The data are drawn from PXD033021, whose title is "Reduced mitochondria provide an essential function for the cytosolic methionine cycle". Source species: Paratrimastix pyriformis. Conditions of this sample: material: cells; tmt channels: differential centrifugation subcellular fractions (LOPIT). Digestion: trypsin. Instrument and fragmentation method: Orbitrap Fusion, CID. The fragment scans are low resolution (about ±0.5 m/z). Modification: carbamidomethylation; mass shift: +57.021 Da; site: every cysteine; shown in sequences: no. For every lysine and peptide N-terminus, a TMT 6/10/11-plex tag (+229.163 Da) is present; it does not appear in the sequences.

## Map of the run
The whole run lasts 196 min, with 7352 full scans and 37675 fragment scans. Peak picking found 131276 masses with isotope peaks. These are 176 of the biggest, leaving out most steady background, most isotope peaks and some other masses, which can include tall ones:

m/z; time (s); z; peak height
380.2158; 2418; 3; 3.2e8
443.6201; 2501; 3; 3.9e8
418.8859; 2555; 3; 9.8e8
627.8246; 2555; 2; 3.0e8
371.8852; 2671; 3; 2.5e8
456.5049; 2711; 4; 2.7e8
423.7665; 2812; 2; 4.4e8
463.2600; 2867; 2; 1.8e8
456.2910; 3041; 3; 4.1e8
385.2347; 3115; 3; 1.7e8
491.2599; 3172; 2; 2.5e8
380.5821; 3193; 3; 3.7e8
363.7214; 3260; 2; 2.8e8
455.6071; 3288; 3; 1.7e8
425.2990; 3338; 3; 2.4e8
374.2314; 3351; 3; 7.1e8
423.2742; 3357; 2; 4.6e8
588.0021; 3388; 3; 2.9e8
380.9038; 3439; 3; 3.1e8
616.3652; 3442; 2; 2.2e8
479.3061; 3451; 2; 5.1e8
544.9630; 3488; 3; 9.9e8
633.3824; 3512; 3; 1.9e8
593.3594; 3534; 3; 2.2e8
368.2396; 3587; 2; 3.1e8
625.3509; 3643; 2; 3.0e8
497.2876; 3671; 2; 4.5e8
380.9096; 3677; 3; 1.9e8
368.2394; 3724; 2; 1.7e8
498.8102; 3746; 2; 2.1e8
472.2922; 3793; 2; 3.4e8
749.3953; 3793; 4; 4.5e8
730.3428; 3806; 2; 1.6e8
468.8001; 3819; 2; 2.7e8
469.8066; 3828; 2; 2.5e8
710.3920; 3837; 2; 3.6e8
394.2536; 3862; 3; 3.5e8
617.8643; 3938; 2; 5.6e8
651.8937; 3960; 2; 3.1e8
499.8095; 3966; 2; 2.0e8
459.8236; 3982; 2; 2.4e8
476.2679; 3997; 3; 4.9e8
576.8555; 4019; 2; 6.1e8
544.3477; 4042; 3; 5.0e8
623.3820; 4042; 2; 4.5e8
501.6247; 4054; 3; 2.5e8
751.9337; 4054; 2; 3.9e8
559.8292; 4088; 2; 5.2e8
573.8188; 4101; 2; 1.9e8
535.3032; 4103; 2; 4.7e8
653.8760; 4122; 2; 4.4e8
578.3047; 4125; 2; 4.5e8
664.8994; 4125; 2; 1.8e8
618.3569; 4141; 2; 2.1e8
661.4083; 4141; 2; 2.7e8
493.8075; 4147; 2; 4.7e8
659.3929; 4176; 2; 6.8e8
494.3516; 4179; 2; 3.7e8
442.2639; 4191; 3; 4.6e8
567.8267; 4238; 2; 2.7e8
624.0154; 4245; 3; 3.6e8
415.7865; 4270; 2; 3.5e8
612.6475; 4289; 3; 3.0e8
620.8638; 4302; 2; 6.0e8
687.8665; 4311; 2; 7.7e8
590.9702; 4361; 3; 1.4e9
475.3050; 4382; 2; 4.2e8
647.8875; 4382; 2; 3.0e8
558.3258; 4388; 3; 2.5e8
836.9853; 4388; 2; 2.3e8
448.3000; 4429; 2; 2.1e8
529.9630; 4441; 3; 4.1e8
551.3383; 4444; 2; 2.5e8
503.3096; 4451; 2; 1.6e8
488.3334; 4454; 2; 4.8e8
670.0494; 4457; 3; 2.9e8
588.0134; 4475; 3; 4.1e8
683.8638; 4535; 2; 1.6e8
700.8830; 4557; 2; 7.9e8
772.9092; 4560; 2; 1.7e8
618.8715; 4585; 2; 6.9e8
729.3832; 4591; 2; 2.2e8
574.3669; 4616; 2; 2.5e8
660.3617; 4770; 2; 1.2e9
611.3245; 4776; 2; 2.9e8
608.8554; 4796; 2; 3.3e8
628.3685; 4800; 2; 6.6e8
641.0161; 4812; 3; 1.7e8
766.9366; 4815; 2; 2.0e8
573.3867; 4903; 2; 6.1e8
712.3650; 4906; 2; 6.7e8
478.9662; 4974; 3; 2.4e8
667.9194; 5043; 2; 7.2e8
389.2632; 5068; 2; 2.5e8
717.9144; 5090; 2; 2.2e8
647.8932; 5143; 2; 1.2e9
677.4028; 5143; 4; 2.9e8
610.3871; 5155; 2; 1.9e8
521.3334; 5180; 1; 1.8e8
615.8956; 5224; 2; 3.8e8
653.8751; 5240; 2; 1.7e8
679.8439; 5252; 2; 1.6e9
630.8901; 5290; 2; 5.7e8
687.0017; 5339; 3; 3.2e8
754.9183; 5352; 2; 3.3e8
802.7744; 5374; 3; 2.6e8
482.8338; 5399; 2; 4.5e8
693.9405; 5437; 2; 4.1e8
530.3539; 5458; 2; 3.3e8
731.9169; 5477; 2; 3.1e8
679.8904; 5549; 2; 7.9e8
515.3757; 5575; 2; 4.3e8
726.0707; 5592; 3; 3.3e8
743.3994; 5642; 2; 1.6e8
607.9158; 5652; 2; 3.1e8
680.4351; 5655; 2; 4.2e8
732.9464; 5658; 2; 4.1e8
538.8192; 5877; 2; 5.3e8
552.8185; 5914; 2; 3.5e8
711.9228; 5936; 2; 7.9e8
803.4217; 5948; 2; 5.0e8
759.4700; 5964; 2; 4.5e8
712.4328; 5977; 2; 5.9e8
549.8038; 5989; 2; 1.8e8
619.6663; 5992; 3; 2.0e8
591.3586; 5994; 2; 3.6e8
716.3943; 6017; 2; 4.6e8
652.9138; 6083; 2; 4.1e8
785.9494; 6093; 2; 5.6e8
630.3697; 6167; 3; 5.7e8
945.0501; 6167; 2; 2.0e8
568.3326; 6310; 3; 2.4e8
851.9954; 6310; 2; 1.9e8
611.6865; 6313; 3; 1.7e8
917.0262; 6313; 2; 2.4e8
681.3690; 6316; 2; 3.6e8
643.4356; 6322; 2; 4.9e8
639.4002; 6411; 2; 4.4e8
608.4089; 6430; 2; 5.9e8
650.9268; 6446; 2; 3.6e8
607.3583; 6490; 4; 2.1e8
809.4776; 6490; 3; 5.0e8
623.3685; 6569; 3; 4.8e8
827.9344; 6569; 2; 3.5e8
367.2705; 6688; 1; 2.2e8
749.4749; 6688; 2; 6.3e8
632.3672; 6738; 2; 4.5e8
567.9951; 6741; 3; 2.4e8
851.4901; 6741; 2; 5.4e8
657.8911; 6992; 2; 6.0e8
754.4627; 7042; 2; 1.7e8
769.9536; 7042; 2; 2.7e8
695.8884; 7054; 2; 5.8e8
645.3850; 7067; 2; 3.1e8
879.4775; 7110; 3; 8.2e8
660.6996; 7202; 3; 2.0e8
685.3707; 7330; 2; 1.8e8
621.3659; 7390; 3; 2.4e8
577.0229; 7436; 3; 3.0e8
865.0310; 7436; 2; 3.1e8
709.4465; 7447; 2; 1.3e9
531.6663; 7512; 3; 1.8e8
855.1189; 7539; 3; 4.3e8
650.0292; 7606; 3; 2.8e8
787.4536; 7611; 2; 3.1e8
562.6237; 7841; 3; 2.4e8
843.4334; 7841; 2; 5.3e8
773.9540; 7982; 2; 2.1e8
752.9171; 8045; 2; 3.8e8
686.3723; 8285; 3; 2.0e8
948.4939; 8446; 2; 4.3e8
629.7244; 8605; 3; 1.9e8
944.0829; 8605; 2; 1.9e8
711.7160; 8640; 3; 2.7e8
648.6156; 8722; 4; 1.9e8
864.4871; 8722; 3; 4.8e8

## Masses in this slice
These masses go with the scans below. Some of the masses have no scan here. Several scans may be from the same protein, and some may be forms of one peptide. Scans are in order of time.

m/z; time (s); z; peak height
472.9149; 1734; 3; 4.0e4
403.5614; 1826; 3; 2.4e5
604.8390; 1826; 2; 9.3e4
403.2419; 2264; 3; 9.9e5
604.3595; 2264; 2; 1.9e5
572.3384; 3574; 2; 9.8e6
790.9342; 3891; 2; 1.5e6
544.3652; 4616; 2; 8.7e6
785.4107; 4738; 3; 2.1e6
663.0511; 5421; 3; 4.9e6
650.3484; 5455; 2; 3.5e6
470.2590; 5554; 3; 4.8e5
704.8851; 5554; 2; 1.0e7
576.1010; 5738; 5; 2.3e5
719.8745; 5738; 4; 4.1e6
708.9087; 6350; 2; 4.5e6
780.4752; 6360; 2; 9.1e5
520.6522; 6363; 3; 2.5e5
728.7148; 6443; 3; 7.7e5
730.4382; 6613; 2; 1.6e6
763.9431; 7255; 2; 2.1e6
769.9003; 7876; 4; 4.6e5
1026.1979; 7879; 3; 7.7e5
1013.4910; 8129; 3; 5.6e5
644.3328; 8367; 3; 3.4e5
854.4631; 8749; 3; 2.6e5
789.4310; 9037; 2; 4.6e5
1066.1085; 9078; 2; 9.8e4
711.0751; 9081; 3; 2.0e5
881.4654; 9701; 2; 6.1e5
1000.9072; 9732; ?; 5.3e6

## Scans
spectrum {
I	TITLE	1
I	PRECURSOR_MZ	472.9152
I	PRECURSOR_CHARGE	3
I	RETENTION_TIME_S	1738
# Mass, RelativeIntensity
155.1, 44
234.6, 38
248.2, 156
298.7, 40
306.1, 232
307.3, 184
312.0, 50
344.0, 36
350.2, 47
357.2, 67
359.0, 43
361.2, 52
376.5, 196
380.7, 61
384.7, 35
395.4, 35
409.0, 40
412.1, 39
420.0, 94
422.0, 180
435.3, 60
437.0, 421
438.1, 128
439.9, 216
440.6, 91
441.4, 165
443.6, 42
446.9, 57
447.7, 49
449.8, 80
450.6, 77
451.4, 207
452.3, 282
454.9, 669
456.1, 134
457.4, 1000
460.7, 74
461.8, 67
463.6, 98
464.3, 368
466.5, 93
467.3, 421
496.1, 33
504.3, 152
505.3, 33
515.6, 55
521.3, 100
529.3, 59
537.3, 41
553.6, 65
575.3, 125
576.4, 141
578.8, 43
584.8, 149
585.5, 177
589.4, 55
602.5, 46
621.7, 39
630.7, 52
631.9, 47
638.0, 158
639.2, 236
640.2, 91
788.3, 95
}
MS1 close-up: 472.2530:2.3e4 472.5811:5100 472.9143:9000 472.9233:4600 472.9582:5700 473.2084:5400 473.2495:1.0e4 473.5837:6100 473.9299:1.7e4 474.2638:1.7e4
Ranked matches:
1. EHGCEAQK 98%
Matched peaks:
  357.2 b4²⁺
  376.5 y1
  422.0 b5²⁺
  452.3 y6-H2O²⁺
  457.4 b6²⁺
  467.3 parent-H2O³⁺
  496.1 b2
  504.3 y2
  505.3 y2 13C
  575.3 y3

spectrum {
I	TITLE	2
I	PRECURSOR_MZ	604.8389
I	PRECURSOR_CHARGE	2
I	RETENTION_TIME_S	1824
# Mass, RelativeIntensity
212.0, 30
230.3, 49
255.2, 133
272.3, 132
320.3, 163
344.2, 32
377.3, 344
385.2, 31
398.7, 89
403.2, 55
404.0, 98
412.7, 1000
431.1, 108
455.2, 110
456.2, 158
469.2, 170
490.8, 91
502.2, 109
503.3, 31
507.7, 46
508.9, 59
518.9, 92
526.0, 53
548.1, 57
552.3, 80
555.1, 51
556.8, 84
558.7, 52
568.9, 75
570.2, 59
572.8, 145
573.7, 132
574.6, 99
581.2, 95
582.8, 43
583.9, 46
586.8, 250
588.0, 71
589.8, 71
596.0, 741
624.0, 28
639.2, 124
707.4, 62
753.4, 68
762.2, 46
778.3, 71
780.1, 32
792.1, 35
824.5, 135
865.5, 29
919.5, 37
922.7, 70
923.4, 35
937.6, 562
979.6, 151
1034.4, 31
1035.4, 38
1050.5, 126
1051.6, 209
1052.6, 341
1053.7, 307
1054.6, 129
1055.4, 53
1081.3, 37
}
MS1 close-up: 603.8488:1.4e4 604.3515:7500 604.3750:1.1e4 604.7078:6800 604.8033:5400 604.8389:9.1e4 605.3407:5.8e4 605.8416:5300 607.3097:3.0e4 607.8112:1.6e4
Ranked matches:
1. GGSAHNAIPR 99%
Matched peaks:
  255.2 y2-NH3
  272.3 y2
  320.3 b5²⁺
  344.2 b2
  377.3 b6²⁺
  385.2 y3
  403.2 a3
  412.7 b7²⁺
  431.1 b3
  456.2 y4
  469.2 b8²⁺
  502.2 b4
  503.3 b4 13C
  570.2 y5
  596.0 parent-H2O²⁺
  639.2 b5
  707.4 y6
  753.4 b6
  778.3 y7
  824.5 b7
  865.5 y8
  919.5 b8-H2O
  937.6 b8
  1034.4 b9

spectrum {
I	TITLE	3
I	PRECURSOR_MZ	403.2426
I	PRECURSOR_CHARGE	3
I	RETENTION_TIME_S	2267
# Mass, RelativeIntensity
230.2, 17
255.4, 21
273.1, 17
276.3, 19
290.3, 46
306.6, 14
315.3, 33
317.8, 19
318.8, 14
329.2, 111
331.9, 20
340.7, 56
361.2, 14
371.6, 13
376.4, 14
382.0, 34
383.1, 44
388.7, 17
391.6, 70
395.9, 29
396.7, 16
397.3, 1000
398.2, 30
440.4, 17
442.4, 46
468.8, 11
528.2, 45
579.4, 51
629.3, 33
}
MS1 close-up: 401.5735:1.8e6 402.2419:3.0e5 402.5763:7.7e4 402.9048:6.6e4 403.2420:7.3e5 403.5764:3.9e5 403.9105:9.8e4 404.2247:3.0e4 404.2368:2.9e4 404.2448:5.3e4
Ranked matches:
1. IVHTQAGPR 98%
Matched peaks:
  290.3 b3²⁺
  329.2 y3
  340.7 b4²⁺
  395.9 b5-H2O²⁺
  397.3 parent-H2O³⁺
  442.4 b2
  528.2 y5
  579.4 b3
  629.3 y6

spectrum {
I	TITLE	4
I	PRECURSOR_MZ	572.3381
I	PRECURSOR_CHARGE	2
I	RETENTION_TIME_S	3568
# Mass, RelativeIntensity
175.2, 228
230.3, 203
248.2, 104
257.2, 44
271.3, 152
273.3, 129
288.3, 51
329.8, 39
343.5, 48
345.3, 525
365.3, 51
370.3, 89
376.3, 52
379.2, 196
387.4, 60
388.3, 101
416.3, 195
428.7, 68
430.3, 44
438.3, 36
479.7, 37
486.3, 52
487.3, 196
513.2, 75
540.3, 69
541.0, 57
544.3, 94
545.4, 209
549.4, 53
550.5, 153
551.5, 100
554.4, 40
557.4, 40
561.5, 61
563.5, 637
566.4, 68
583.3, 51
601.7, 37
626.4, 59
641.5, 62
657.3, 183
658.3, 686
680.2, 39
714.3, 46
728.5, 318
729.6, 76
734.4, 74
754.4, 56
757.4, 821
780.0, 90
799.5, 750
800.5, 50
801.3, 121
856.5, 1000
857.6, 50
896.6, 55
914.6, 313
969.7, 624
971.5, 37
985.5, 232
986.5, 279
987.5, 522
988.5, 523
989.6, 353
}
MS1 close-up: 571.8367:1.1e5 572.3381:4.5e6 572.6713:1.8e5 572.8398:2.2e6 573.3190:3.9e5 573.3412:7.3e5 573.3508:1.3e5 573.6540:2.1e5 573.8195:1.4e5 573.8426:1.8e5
Ranked matches:
1. DAAGNVVIR 99%
Matched peaks:
  175.2 y1
  288.3 y2
  345.3 b1
  370.3 y3-NH3
  387.4 y3
  388.3 a2
  416.3 b2
  486.3 y4
  487.3 b3
  544.3 b4
  563.5 parent-H2O²⁺
  583.3 y5-NH3
  657.3 y6
  658.3 b5
  728.5 y7
  729.6 y7 13C
  757.4 b6
  799.5 y8
  800.5 y8 13C
  856.5 b7
  857.6 b7 13C
  969.7 b8

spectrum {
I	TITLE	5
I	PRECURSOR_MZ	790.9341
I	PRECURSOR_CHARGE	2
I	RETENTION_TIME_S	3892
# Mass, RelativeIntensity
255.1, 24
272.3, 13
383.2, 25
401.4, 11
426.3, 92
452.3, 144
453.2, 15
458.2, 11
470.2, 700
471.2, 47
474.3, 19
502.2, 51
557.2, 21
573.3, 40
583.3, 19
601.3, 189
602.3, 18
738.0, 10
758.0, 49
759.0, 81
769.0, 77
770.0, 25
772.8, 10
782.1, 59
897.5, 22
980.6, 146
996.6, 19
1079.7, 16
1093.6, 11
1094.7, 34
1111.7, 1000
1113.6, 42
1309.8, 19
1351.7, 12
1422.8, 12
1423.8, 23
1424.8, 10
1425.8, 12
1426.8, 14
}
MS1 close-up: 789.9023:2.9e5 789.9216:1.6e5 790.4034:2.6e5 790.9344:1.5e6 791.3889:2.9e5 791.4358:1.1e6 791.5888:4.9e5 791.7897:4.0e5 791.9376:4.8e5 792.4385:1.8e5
Ranked matches:
1. GNTVPAQVDPTPR 99%
Matched peaks:
  255.1 y2-NH3
  383.2 b2-H2O
  452.3 y4-H2O
  470.2 y4
  471.2 y4 13C
  502.2 b3
  573.3 a4
  601.3 b4
  602.3 b4 13C
  782.1 parent-H2O²⁺
  897.5 b7
  980.6 y9
  996.6 b8
  1093.6 b9-H2O
  1094.7 b9-NH3
  1111.7 b9

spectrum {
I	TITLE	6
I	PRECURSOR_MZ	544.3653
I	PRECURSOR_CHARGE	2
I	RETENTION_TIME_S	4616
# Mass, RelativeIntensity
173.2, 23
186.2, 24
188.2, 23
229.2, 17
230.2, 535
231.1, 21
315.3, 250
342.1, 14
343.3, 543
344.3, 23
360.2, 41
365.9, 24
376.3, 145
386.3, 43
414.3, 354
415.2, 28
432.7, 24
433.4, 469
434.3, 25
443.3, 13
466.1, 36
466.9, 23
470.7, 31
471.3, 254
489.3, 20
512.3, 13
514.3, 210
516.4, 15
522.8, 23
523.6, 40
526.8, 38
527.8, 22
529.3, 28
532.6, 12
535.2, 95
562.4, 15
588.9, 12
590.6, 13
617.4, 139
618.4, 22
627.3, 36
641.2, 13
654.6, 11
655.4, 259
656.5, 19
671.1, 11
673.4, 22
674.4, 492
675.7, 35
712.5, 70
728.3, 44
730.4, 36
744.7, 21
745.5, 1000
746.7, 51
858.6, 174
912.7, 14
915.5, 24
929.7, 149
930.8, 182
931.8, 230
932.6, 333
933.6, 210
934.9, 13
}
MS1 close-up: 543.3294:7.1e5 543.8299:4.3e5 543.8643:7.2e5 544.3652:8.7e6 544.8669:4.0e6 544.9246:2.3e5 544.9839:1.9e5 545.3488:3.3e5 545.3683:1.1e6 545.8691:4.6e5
Ranked matches:
1. IAGAIGK 95%
Matched peaks:
  315.3 a1
  343.3 b1
  376.3 y1
  386.3 a2
  414.3 b2
  433.4 y2
  434.3 y2 13C
  443.3 a3
  471.3 b3
  514.3 a4
  529.3 y3-NH3
  535.2 parent-H2O²⁺
  617.4 y4
  618.4 y4 13C
  655.4 b5
  674.4 y5
  712.5 b6
  745.5 y6

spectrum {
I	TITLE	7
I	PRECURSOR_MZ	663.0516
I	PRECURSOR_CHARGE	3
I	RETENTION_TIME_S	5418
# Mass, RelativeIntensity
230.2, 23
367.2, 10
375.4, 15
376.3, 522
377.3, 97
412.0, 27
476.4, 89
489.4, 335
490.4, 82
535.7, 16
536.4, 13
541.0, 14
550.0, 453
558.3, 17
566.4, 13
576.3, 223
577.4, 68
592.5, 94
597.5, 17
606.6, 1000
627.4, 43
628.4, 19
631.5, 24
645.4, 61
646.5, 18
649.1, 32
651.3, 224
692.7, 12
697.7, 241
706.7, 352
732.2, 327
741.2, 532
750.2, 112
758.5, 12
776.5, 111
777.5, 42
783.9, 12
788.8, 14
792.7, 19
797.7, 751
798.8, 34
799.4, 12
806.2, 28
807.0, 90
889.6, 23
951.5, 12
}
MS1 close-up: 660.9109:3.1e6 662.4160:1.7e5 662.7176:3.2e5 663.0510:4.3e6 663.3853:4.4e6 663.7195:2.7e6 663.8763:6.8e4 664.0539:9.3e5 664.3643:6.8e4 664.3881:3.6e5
Ranked matches:
1. HAQQQEFLLSSIK 99%
Matched peaks:
  376.3 y1
  377.3 y1 13C
  412.0 b5²⁺
  476.4 b6²⁺
  489.4 y2
  490.4 y2 13C
  550.0 b7²⁺
  576.3 y3
  577.4 y3 13C
  606.6 b8²⁺
  645.4 y4-H2O
  646.5 y4-H2O 13C
  697.7 b10-H2O²⁺
  706.7 b10²⁺
  741.2 b11-H2O²⁺
  750.2 b11²⁺
  776.5 y5
  777.5 y5 13C
  797.7 b12-H2O²⁺
  889.6 y6

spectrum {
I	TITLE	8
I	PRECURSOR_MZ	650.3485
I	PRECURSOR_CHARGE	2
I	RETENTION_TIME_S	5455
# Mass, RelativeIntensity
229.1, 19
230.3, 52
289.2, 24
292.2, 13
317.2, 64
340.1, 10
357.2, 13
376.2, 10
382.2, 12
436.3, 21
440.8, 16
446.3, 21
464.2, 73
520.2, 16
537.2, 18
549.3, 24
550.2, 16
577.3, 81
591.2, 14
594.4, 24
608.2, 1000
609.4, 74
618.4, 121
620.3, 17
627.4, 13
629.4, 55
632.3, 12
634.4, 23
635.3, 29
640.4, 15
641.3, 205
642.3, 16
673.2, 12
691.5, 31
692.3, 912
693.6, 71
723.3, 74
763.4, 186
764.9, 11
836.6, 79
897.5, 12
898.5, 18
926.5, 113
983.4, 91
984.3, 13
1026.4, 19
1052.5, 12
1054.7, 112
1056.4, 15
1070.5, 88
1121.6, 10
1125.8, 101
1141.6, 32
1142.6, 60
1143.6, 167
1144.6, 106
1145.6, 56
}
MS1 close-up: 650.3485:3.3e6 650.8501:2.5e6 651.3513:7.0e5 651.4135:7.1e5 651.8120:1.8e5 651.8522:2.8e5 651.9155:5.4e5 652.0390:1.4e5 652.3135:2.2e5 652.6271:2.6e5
Ranked matches:
1. SFLDAYQAR 99%
Matched peaks:
  289.2 a1
  317.2 b1
  436.3 a2
  446.3 b2-H2O
  464.2 b2
  549.3 a3
  577.3 b3
  608.2 y5
  609.4 y5 13C
  641.3 parent-H2O²⁺
  692.3 b4
  723.3 y6
  763.4 b5
  926.5 b6
  983.4 y8
  984.3 y8 13C
  1054.7 b7

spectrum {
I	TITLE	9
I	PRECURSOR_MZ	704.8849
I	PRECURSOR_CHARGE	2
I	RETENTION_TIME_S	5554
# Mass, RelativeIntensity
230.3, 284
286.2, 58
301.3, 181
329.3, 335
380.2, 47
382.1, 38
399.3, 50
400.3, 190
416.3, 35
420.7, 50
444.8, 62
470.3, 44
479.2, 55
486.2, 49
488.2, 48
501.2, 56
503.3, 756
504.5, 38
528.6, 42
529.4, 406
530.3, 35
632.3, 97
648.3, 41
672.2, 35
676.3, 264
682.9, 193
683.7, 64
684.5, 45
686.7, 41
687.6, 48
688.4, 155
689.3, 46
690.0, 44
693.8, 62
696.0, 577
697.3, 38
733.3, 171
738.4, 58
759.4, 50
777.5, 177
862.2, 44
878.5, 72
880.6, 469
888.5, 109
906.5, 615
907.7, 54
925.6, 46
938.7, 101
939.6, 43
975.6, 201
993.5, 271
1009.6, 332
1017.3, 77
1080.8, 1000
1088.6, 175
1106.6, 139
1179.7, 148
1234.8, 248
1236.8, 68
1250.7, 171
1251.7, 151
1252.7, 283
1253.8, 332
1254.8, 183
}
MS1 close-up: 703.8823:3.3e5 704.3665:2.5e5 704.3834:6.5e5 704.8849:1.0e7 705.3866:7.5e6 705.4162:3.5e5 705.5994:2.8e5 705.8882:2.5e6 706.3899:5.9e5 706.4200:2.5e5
Ranked matches:
1. VAEFTESLQR 99%
Matched peaks:
  286.2 y2-NH3
  301.3 a1
  329.3 b1
  399.3 y3-NH3
  400.3 b2
  416.3 y3
  486.2 y4-NH3
  501.2 a3
  503.3 y4
  504.5 y4 13C
  529.4 b3
  530.3 b3 13C
  632.3 y5
  648.3 a4
  676.3 b4
  696.0 parent-H2O²⁺
  733.3 y6
  759.4 b5-H2O
  777.5 b5
  878.5 a6
  880.6 y7
  888.5 b6-H2O
  906.5 b6
  907.7 b6 13C
  975.6 b7-H2O
  993.5 b7
  1009.6 y8
  1080.8 y9
  1088.6 b8-H2O
  1106.6 b8
  1234.8 b9

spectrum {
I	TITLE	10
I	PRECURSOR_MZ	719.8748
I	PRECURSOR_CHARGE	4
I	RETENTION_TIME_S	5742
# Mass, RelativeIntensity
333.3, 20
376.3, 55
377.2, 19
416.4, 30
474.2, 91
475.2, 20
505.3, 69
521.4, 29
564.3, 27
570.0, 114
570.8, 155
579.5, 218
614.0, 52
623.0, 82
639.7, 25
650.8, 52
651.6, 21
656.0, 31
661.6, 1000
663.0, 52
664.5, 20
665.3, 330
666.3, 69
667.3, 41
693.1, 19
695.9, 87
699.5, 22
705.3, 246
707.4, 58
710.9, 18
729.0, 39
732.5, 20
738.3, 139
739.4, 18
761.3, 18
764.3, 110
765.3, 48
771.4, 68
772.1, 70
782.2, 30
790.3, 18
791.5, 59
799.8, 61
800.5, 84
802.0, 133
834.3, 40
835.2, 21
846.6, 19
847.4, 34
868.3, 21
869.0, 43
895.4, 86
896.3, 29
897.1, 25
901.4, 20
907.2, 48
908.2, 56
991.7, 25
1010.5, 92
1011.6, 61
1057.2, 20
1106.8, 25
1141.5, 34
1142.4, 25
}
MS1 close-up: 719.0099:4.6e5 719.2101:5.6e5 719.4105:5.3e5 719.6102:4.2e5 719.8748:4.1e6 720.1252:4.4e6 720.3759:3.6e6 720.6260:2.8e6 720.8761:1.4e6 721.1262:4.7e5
Ranked matches:
1. EDKPIVCLQGHMDMVCEK 99%
Matched peaks:
  376.3 y1
  377.2 y1 13C
  474.2 b2
  475.2 b2 13C
  505.3 y2
  521.4 b5²⁺
  570.8 b6²⁺
  579.5 b11³⁺
  623.0 b12³⁺
  661.6 b13³⁺
  665.3 y3
  666.3 y3 13C
  705.3 b14³⁺
  707.4 b8²⁺
  738.3 b15³⁺
  764.3 y4
  765.3 y4 13C
  802.0 y16³⁺
  895.4 y5
  896.3 y5 13C
  991.7 b13²⁺
  1010.5 y6
  1011.6 y6 13C
  1057.2 b14²⁺
  1106.8 b15²⁺
  1141.5 y7
  1142.4 y7 13C

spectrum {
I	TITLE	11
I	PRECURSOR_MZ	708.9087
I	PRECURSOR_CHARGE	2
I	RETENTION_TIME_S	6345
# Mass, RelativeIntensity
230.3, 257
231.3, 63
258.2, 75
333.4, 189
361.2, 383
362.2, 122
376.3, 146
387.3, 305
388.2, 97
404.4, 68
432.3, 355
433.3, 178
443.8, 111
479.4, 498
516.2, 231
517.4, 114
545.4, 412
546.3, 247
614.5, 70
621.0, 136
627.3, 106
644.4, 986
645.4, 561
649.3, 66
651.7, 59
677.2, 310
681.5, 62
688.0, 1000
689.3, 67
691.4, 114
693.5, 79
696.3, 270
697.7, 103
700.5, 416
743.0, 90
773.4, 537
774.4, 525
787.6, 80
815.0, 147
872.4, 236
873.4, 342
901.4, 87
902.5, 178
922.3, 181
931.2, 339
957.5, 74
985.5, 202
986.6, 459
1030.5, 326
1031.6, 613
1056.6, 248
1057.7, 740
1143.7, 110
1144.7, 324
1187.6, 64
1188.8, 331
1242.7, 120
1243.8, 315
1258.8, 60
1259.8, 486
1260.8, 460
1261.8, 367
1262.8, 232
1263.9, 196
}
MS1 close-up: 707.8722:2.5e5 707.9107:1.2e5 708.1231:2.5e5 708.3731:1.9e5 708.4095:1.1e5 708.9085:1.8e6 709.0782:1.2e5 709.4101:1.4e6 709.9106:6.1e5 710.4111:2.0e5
Ranked matches:
1. MALVEQEIVR 99%
Matched peaks:
  333.4 a1
  361.2 b1
  362.2 b1 13C
  387.3 y3
  388.2 y3 13C
  404.4 a2
  432.3 b2
  516.2 y4
  545.4 b3
  627.3 y5-NH3
  644.4 b4 or y5
  773.4 y6
  872.4 y7
  985.5 y8
  1030.5 b7
  1056.6 y9
  1143.7 b8
  1242.7 b9

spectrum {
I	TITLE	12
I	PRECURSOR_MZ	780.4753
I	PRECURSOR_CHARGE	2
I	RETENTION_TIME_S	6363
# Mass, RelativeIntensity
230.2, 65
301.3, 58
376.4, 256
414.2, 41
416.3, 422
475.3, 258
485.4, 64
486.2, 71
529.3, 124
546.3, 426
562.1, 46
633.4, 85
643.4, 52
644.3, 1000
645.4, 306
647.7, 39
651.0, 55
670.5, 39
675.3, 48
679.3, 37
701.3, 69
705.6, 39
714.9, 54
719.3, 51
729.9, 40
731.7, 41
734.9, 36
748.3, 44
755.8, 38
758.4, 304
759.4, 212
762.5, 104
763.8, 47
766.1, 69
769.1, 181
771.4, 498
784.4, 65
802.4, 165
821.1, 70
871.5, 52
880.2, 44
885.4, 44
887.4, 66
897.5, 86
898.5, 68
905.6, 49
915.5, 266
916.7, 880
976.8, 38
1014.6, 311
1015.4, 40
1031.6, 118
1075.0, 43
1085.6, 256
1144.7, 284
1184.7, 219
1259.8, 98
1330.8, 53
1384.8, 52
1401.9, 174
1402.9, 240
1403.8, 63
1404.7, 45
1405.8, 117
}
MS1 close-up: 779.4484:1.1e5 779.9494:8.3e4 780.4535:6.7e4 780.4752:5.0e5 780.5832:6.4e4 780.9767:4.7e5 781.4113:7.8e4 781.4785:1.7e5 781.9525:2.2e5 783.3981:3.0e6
Ranked matches:
1. ADLDGTIVAVK 99%
Matched peaks:
  301.3 b1
  376.4 y1
  416.3 b2
  475.3 y2
  529.3 b3
  546.3 y3
  644.3 b4
  701.3 b5
  758.4 y5
  771.4 parent-H2O²⁺
  784.4 b6-H2O
  802.4 b6
  897.5 b7-H2O
  915.5 b7
  916.7 y7
  1014.6 b8
  1015.4 b8 13C
  1031.6 y8
  1085.6 b9
  1144.7 y9
  1184.7 b10
  1259.8 y10

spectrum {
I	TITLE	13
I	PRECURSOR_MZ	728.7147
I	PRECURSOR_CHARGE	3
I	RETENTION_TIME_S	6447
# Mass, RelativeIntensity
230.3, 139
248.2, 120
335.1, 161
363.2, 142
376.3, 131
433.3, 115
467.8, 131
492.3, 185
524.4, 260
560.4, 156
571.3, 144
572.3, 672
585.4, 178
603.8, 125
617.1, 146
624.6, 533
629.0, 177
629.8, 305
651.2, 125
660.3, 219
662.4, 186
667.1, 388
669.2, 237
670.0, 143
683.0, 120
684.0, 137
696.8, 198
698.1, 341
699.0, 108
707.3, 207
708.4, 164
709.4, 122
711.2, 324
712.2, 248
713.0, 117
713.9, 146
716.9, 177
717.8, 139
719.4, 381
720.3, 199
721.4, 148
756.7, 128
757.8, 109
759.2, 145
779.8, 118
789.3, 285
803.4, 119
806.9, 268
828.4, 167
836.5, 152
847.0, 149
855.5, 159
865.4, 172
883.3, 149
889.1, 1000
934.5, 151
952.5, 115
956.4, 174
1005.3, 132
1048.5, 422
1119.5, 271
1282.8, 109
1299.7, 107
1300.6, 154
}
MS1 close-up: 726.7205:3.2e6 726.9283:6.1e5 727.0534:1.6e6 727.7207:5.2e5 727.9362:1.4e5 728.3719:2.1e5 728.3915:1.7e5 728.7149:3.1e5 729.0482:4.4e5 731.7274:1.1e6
Ranked matches:
1. GVGEPPVSLACVCHFAVR 99%
Matched peaks:
  492.3 y4
  560.4 y9²⁺
  572.3 b4
  617.1 y10²⁺
  660.3 y11²⁺
  669.2 b5
  698.1 b12²⁺
  789.3 y6
  806.9 y14²⁺
  847.0 b14²⁺
  865.4 b7
  934.5 b8-H2O
  952.5 b8
  956.4 b16²⁺
  1048.5 y8
  1119.5 y9

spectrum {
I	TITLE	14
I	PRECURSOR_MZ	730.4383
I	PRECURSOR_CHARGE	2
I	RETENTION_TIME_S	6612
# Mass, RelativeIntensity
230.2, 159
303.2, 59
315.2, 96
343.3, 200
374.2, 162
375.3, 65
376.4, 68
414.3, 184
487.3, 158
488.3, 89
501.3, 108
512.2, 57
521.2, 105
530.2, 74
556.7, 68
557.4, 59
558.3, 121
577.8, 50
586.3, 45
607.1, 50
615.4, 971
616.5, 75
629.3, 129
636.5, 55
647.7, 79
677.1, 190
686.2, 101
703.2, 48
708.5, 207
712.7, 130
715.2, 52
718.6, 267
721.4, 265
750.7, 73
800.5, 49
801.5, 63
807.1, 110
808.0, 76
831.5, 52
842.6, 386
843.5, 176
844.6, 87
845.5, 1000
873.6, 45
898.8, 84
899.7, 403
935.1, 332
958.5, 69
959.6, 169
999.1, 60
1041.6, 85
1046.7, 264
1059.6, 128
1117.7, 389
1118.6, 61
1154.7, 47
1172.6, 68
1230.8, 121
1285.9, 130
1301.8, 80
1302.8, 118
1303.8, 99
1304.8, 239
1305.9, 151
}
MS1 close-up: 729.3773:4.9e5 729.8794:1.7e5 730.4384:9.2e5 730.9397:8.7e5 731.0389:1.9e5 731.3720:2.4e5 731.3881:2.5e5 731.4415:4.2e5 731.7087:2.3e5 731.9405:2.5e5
Ranked matches:
1. LASGATDLTILR 99%
Matched peaks:
  315.2 a1
  343.3 b1
  414.3 b2
  501.3 b3
  558.3 b4
  615.4 y5
  616.5 y5 13C
  629.3 b5
  721.4 parent-H2O²⁺
  831.5 y7
  845.5 b7
  958.5 b8
  959.6 y9
  1041.6 b9-H2O
  1046.7 y10
  1059.6 b9
  1117.7 y11
  1118.6 y11 13C
  1154.7 b10-H2O
  1172.6 b10
  1285.9 b11

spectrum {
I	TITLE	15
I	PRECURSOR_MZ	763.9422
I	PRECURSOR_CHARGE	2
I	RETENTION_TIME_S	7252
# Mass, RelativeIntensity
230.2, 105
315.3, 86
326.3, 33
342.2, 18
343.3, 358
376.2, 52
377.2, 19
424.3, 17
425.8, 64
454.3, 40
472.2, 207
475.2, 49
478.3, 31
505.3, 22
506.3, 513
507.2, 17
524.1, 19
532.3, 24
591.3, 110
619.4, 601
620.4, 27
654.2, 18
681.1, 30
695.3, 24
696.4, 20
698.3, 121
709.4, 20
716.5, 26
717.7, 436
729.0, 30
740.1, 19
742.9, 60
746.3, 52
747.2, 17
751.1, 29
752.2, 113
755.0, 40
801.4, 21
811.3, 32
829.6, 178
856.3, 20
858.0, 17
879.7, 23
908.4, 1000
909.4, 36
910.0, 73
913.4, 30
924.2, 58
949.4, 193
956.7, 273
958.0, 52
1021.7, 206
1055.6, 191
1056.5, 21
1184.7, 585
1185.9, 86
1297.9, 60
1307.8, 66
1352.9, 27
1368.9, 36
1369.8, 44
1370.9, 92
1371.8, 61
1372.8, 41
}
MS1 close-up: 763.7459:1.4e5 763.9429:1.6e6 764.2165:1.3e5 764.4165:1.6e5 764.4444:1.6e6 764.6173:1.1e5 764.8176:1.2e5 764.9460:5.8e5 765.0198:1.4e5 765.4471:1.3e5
Ranked matches:
1. IYIPLPEEPAR 99%
Matched peaks:
  315.3 a1
  326.3 y3-NH3
  343.3 b1 or y3
  454.3 y4-H2O
  472.2 y4
  478.3 a2
  506.3 b2
  507.2 b2 13C
  591.3 a3
  619.4 b3
  620.4 b3 13C
  698.3 y6
  716.5 b4
  755.0 parent-H2O²⁺
  829.6 b5
  908.4 y8
  909.4 y8 13C
  1021.7 y9
  1055.6 b7
  1056.5 b7 13C
  1184.7 y10
  1352.9 b10

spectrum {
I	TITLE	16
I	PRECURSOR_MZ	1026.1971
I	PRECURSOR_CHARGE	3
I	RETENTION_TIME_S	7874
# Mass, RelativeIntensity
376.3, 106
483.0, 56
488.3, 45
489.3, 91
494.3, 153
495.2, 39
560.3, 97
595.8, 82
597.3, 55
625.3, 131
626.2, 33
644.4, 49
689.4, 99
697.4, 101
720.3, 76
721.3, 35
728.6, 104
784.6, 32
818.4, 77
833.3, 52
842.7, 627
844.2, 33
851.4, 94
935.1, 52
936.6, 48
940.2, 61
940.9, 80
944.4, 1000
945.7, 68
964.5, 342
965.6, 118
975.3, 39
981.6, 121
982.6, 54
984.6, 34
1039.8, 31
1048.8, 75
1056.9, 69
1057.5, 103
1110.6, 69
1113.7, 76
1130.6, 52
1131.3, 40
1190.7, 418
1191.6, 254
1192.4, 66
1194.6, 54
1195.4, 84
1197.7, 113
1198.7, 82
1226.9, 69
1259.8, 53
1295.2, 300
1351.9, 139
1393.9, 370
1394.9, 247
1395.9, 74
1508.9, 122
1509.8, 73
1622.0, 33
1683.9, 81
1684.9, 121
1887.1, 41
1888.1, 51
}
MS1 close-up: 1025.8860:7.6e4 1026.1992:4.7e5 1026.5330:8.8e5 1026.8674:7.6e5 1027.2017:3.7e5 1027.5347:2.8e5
Ranked matches:
1. EEHPELPEPPALDPVSEYEEALK 99%
Matched peaks:
  376.3 y1
  488.3 b2
  489.3 y2
  560.3 y3
  595.8 b8²⁺
  597.3 a3
  625.3 b3
  626.2 b3 13C
  644.4 b9²⁺
  689.4 y4
  697.4 y10²⁺
  728.6 b11²⁺
  818.4 y5
  842.7 b13²⁺
  851.4 b5
  935.1 y15-H2O²⁺
  940.9 b15²⁺
  944.4 y15²⁺
  964.5 b6
  965.6 b6 13C
  981.6 y6
  982.6 y6 13C
  1057.5 y17²⁺
  1110.6 y7
  1113.7 y18²⁺
  1190.7 b8
  1191.6 b8 13C
  1194.6 b19²⁺
  1197.7 y8
  1198.7 y8 13C
  1226.9 y20²⁺
  1393.9 y10
  1394.9 y10 13C
  1508.9 y11
  1509.8 y11 13C
  1622.0 y12
  1683.9 b13
  1887.1 y15
  1888.1 y15 13C

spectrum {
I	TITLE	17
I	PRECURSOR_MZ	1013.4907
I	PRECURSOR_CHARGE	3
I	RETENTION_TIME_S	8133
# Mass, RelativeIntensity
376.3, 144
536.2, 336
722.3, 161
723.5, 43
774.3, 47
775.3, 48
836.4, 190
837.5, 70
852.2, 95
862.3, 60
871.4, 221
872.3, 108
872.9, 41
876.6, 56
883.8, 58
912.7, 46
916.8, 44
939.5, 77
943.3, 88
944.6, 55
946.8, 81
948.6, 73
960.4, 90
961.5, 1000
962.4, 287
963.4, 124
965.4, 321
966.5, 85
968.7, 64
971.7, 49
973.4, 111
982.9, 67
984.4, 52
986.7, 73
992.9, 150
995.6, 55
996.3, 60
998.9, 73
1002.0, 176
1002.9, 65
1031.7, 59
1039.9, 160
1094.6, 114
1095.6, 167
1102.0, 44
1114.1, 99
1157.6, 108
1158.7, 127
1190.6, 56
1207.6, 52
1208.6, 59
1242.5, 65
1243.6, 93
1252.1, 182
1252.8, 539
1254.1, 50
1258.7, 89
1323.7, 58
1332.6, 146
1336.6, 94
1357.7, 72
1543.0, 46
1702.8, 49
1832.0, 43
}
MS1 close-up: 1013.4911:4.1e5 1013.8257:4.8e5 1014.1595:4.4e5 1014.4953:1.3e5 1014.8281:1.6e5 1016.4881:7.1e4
Ranked matches:
1. DLSDDSVPVTSEDLEIEENWCK 99%
Matched peaks:
  376.3 y1
  536.2 y2
  722.3 y3
  775.3 b5
  836.4 y4
  837.5 y4 13C
  852.2 b14²⁺
  862.3 b6
  961.5 b7
  962.4 b7 13C
  965.4 y5
  966.5 y5 13C
  973.4 b16²⁺
  1039.9 y15²⁺
  1094.6 y6
  1102.0 b18²⁺
  1157.6 b9
  1207.6 y7
  1252.1 b20²⁺
  1258.7 b10
  1336.6 y8
  1702.8 b14
  1832.0 b15

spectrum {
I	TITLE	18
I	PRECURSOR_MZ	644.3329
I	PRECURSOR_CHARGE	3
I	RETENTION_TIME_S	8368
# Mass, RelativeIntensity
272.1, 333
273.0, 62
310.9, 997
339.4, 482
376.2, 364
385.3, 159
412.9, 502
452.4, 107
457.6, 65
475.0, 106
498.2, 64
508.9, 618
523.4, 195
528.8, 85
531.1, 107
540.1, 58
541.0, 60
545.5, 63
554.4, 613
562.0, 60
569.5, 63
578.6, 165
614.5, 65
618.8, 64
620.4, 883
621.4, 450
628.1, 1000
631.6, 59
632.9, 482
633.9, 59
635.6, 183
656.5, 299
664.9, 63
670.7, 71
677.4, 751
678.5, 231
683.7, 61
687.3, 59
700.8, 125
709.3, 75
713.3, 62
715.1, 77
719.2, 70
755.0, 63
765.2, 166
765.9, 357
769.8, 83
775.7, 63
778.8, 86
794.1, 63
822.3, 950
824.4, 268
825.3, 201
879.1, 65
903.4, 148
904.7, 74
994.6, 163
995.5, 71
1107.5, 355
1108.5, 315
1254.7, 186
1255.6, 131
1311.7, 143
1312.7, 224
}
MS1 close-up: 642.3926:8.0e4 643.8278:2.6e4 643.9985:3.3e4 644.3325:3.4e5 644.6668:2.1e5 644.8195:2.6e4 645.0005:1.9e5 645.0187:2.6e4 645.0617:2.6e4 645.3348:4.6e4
Ranked matches:
1. YYYDCIFGPFK 85%
Matched peaks:
  310.9 y3²⁺
  339.4 y4²⁺
  376.2 y1
  412.9 y5²⁺
  523.4 y2
  554.4 b6²⁺
  618.8 b7-H2O²⁺
  620.4 y3
  621.4 y3 13C
  628.1 b7²⁺
  656.5 b8²⁺
  677.4 y4
  678.5 y4 13C
  719.2 b3
  769.8 y10²⁺ or b10-H2O²⁺
  778.8 b10²⁺
  824.4 y5
  994.6 b5
  995.5 b5 13C
  1107.5 b6
  1108.5 b6 13C
  1254.7 b7
  1255.6 b7 13C
  1311.7 b8

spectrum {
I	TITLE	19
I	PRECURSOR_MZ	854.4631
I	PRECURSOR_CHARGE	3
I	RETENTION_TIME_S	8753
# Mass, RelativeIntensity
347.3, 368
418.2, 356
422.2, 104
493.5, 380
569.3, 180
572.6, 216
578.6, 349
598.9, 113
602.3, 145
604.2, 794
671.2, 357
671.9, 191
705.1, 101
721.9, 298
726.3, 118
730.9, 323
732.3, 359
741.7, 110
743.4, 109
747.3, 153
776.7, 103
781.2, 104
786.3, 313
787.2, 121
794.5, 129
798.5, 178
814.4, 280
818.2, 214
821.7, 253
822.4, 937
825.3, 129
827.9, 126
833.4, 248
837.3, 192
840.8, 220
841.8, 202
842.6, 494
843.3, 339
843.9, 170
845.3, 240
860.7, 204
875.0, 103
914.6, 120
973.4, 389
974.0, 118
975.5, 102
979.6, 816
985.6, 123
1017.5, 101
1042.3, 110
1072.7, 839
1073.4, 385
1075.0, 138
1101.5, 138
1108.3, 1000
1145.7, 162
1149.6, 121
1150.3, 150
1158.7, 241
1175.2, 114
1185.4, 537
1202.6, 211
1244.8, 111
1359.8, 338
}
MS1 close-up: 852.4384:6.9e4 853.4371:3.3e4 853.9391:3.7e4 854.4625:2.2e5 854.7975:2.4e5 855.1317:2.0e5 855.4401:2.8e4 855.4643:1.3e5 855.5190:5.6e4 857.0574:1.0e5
Ranked matches:
1. QTLTIGAACTITQLQQWATAR 99%
Matched peaks:
  347.3 y3
  418.2 y4
  602.3 y10²⁺
  604.2 y5
  721.9 b12-H2O²⁺
  730.9 b12²⁺
  732.3 y6
  786.3 b5
  787.2 b5 13C
  842.6 b14-H2O²⁺
  914.6 b7
  973.4 y8
  979.6 b16²⁺
  985.6 b8
  1072.7 b17²⁺
  1101.5 y9
  1108.3 b18²⁺
  1145.7 b9
  1149.6 b19-H2O²⁺
  1158.7 b19²⁺
  1202.6 y10
  1359.8 b11

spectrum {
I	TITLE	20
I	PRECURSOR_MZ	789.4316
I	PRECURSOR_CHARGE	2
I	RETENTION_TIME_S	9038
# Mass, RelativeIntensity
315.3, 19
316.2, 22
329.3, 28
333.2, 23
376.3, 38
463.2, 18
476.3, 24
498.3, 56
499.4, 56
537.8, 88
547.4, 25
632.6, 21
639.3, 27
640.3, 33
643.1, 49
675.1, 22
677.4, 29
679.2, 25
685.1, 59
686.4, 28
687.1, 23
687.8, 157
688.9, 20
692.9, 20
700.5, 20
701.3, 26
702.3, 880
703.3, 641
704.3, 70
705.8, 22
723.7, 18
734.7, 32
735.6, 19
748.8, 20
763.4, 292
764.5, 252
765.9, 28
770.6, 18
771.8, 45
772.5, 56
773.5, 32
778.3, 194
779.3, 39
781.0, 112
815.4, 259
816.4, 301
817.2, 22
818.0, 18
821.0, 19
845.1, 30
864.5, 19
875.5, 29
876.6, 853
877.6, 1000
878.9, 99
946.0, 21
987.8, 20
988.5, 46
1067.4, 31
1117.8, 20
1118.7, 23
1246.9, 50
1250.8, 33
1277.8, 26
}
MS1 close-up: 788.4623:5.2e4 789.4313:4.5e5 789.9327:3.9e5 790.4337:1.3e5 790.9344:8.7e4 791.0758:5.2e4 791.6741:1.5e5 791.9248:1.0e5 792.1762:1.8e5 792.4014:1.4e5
Ranked matches: not identified

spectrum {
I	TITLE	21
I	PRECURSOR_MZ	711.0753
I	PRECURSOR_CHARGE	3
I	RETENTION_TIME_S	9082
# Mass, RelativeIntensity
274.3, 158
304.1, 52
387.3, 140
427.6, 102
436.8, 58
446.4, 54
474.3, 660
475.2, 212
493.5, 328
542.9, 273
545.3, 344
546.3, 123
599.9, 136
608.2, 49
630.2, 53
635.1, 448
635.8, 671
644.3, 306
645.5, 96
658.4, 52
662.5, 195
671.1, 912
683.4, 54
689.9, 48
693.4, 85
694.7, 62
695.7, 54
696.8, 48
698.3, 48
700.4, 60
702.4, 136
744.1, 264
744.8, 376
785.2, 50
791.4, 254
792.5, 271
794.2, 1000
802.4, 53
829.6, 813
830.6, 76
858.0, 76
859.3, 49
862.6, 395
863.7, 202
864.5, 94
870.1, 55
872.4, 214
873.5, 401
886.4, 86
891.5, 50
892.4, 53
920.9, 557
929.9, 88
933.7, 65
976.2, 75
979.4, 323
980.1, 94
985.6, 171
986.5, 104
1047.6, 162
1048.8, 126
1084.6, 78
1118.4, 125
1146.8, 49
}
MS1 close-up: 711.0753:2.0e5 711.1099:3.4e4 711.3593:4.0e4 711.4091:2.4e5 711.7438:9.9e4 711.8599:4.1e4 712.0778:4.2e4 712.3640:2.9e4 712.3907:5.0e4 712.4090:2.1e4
Ranked matches:
1. LQNDTAIVNAAFVASLVR 99%
Matched peaks:
  274.3 y2
  387.3 y3
  474.3 y4
  475.2 y4 13C
  542.9 b8²⁺
  545.3 y5
  546.3 y5 13C
  599.9 b9²⁺
  630.2 y12²⁺
  635.8 b10²⁺
  644.3 y6
  671.1 b11²⁺
  683.4 b4-NH3
  700.4 b4
  744.8 b12²⁺
  791.4 y7
  794.2 b13²⁺
  829.6 b14²⁺
  862.6 y8
  863.7 y8 13C
  872.4 b6
  873.5 b15²⁺
  929.9 b16²⁺
  979.4 b17²⁺
  985.6 b7
  986.5 b7 13C
  1047.6 y10
  1084.6 b8

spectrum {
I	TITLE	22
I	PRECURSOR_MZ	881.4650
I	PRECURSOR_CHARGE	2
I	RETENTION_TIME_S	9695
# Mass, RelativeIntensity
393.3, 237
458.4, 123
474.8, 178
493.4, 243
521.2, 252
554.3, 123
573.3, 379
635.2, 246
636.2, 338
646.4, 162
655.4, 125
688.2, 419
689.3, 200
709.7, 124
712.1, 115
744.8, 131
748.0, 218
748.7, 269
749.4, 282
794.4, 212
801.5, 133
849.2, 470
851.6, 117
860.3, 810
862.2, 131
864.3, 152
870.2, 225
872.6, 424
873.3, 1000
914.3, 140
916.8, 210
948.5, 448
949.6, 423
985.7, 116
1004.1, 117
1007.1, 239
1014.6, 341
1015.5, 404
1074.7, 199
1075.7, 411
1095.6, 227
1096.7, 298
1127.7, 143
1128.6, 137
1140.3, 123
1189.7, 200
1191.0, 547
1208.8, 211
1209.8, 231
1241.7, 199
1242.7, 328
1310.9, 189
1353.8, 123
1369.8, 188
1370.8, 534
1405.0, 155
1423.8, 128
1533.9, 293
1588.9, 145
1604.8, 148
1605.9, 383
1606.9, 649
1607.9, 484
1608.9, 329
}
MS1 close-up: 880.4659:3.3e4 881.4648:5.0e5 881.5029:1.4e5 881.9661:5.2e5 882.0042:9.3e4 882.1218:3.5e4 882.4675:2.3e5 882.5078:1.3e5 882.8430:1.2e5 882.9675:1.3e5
Ranked matches:
1. YQNIEAFLTMFR 99%
Matched peaks:
  393.3 b1
  493.4 a2
  521.2 b2
  554.3 y4
  635.2 b3
  860.3 b5-NH3
  872.6 parent-H2O²⁺
  873.3 parent-NH3²⁺
  948.5 b6
  1014.6 y8
  1095.6 b7
  1127.7 y9
  1208.8 b8
  1241.7 y10
  1369.8 y11
  1423.8 b10-NH3

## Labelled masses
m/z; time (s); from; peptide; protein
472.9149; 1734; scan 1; EHGCEAQK; Aminoacyl-histidine dipeptidase (A0ABQ8UAY5)
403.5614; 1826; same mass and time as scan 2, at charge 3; GGSAHNAIPR; Aminoacyl-histidine dipeptidase (A0ABQ8UAY5)
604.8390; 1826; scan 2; GGSAHNAIPR; Aminoacyl-histidine dipeptidase (A0ABQ8UAY5)
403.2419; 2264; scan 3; IVHTQAGPR; Flavo-diiron protein FprA1 (A0ABQ8UG79)
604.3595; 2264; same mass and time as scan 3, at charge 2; IVHTQAGPR; Flavo-diiron protein FprA1 (A0ABQ8UG79)
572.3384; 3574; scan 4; DAAGNVVIR; Aminoacyl-histidine dipeptidase (A0ABQ8UAY5)
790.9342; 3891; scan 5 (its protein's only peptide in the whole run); GNTVPAQVDPTPR; Lysosomal alpha-mannosidase (A0ABQ8UYI2) (rests on one peptide)
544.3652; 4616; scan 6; IAGAIGK; Aminoacyl-histidine dipeptidase (A0ABQ8UAY5)
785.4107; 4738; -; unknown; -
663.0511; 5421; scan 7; HAQQQEFLLSSIK; Aminoacyl-histidine dipeptidase (A0ABQ8UAY5)
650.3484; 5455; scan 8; SFLDAYQAR; Serine/threonine-protein kinase EDR1 (A0ABQ8UST4)
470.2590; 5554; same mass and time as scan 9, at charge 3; VAEFTESLQR; Aminoacyl-histidine dipeptidase (A0ABQ8UAY5)
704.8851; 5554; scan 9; VAEFTESLQR; Aminoacyl-histidine dipeptidase (A0ABQ8UAY5)
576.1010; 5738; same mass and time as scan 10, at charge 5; EDKPIVCLQGHMDMVCEK; Aminoacyl-histidine dipeptidase (A0ABQ8UAY5)
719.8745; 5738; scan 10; EDKPIVCLQGHMDMVCEK; Aminoacyl-histidine dipeptidase (A0ABQ8UAY5)
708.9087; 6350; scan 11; MALVEQEIVR; C2 domain-containing protein (A0ABQ8UD42)
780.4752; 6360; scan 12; ADLDGTIVAVK; Serine/threonine-protein kinase EDR1 (A0ABQ8UST4)
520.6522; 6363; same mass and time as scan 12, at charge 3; ADLDGTIVAVK; Serine/threonine-protein kinase EDR1 (A0ABQ8UST4)
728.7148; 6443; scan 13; GVGEPPVSLACVCHFAVR; Xanthine dehydrogenase (A0ABQ8UD14)
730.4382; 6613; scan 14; LASGATDLTILR; Xanthine dehydrogenase (A0ABQ8UD14)
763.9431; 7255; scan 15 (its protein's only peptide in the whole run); IYIPLPEEPAR; Vacuolar protein sorting-associated protein 4A (A0ABQ8UQ55) (rests on one peptide)
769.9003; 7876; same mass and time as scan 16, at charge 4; EEHPELPEPPALDPVSEYEEALK; C2 domain-containing protein (A0ABQ8UD42)
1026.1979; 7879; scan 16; EEHPELPEPPALDPVSEYEEALK; C2 domain-containing protein (A0ABQ8UD42)
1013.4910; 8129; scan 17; DLSDDSVPVTSEDLEIEENWCK; C2 domain-containing protein (A0ABQ8UD42)
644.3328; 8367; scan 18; YYYDCIFGPFK; -
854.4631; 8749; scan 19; QTLTIGAACTITQLQQWATAR; Xanthine dehydrogenase (A0ABQ8UD14)
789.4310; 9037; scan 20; unknown; -
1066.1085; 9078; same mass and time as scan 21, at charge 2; LQNDTAIVNAAFVASLVR; Xanthine dehydrogenase (A0ABQ8UD14)
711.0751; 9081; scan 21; LQNDTAIVNAAFVASLVR; Xanthine dehydrogenase (A0ABQ8UD14)
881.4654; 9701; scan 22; YQNIEAFLTMFR; Serine/threonine-protein kinase EDR1 (A0ABQ8UST4)
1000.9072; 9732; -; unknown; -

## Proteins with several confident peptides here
- Scans 1, 2, 4, 6, 7, 9 and 10: 7 peptides of Aminoacyl-histidine dipeptidase (PAPYR_8280, A0ABQ8UAY5). These scans cover residues 44-60, 68-85, 240-262 and 275-291 of its 408 residues.
- Scans 8, 12 and 22: 3 peptides of Serine/threonine-protein kinase EDR1 (PAPYR_1364, A0ABQ8UST4). These scans cover residues 63-83 and 1782-1792 of its 3339 residues.
- Scans 11, 16 and 17: 3 peptides of C2 domain-containing protein (PAPYR_7348, A0ABQ8UD42). These scans cover residues 125-147, 350-359 and 508-529 of its 815 residues.
- Scans 13, 14, 19 and 21: 4 peptides of Xanthine dehydrogenase (PAPYR_7482, A0ABQ8UD14). These scans cover residues 248-259, 306-326, 569-586 and 1645-1662 of its 1751 residues.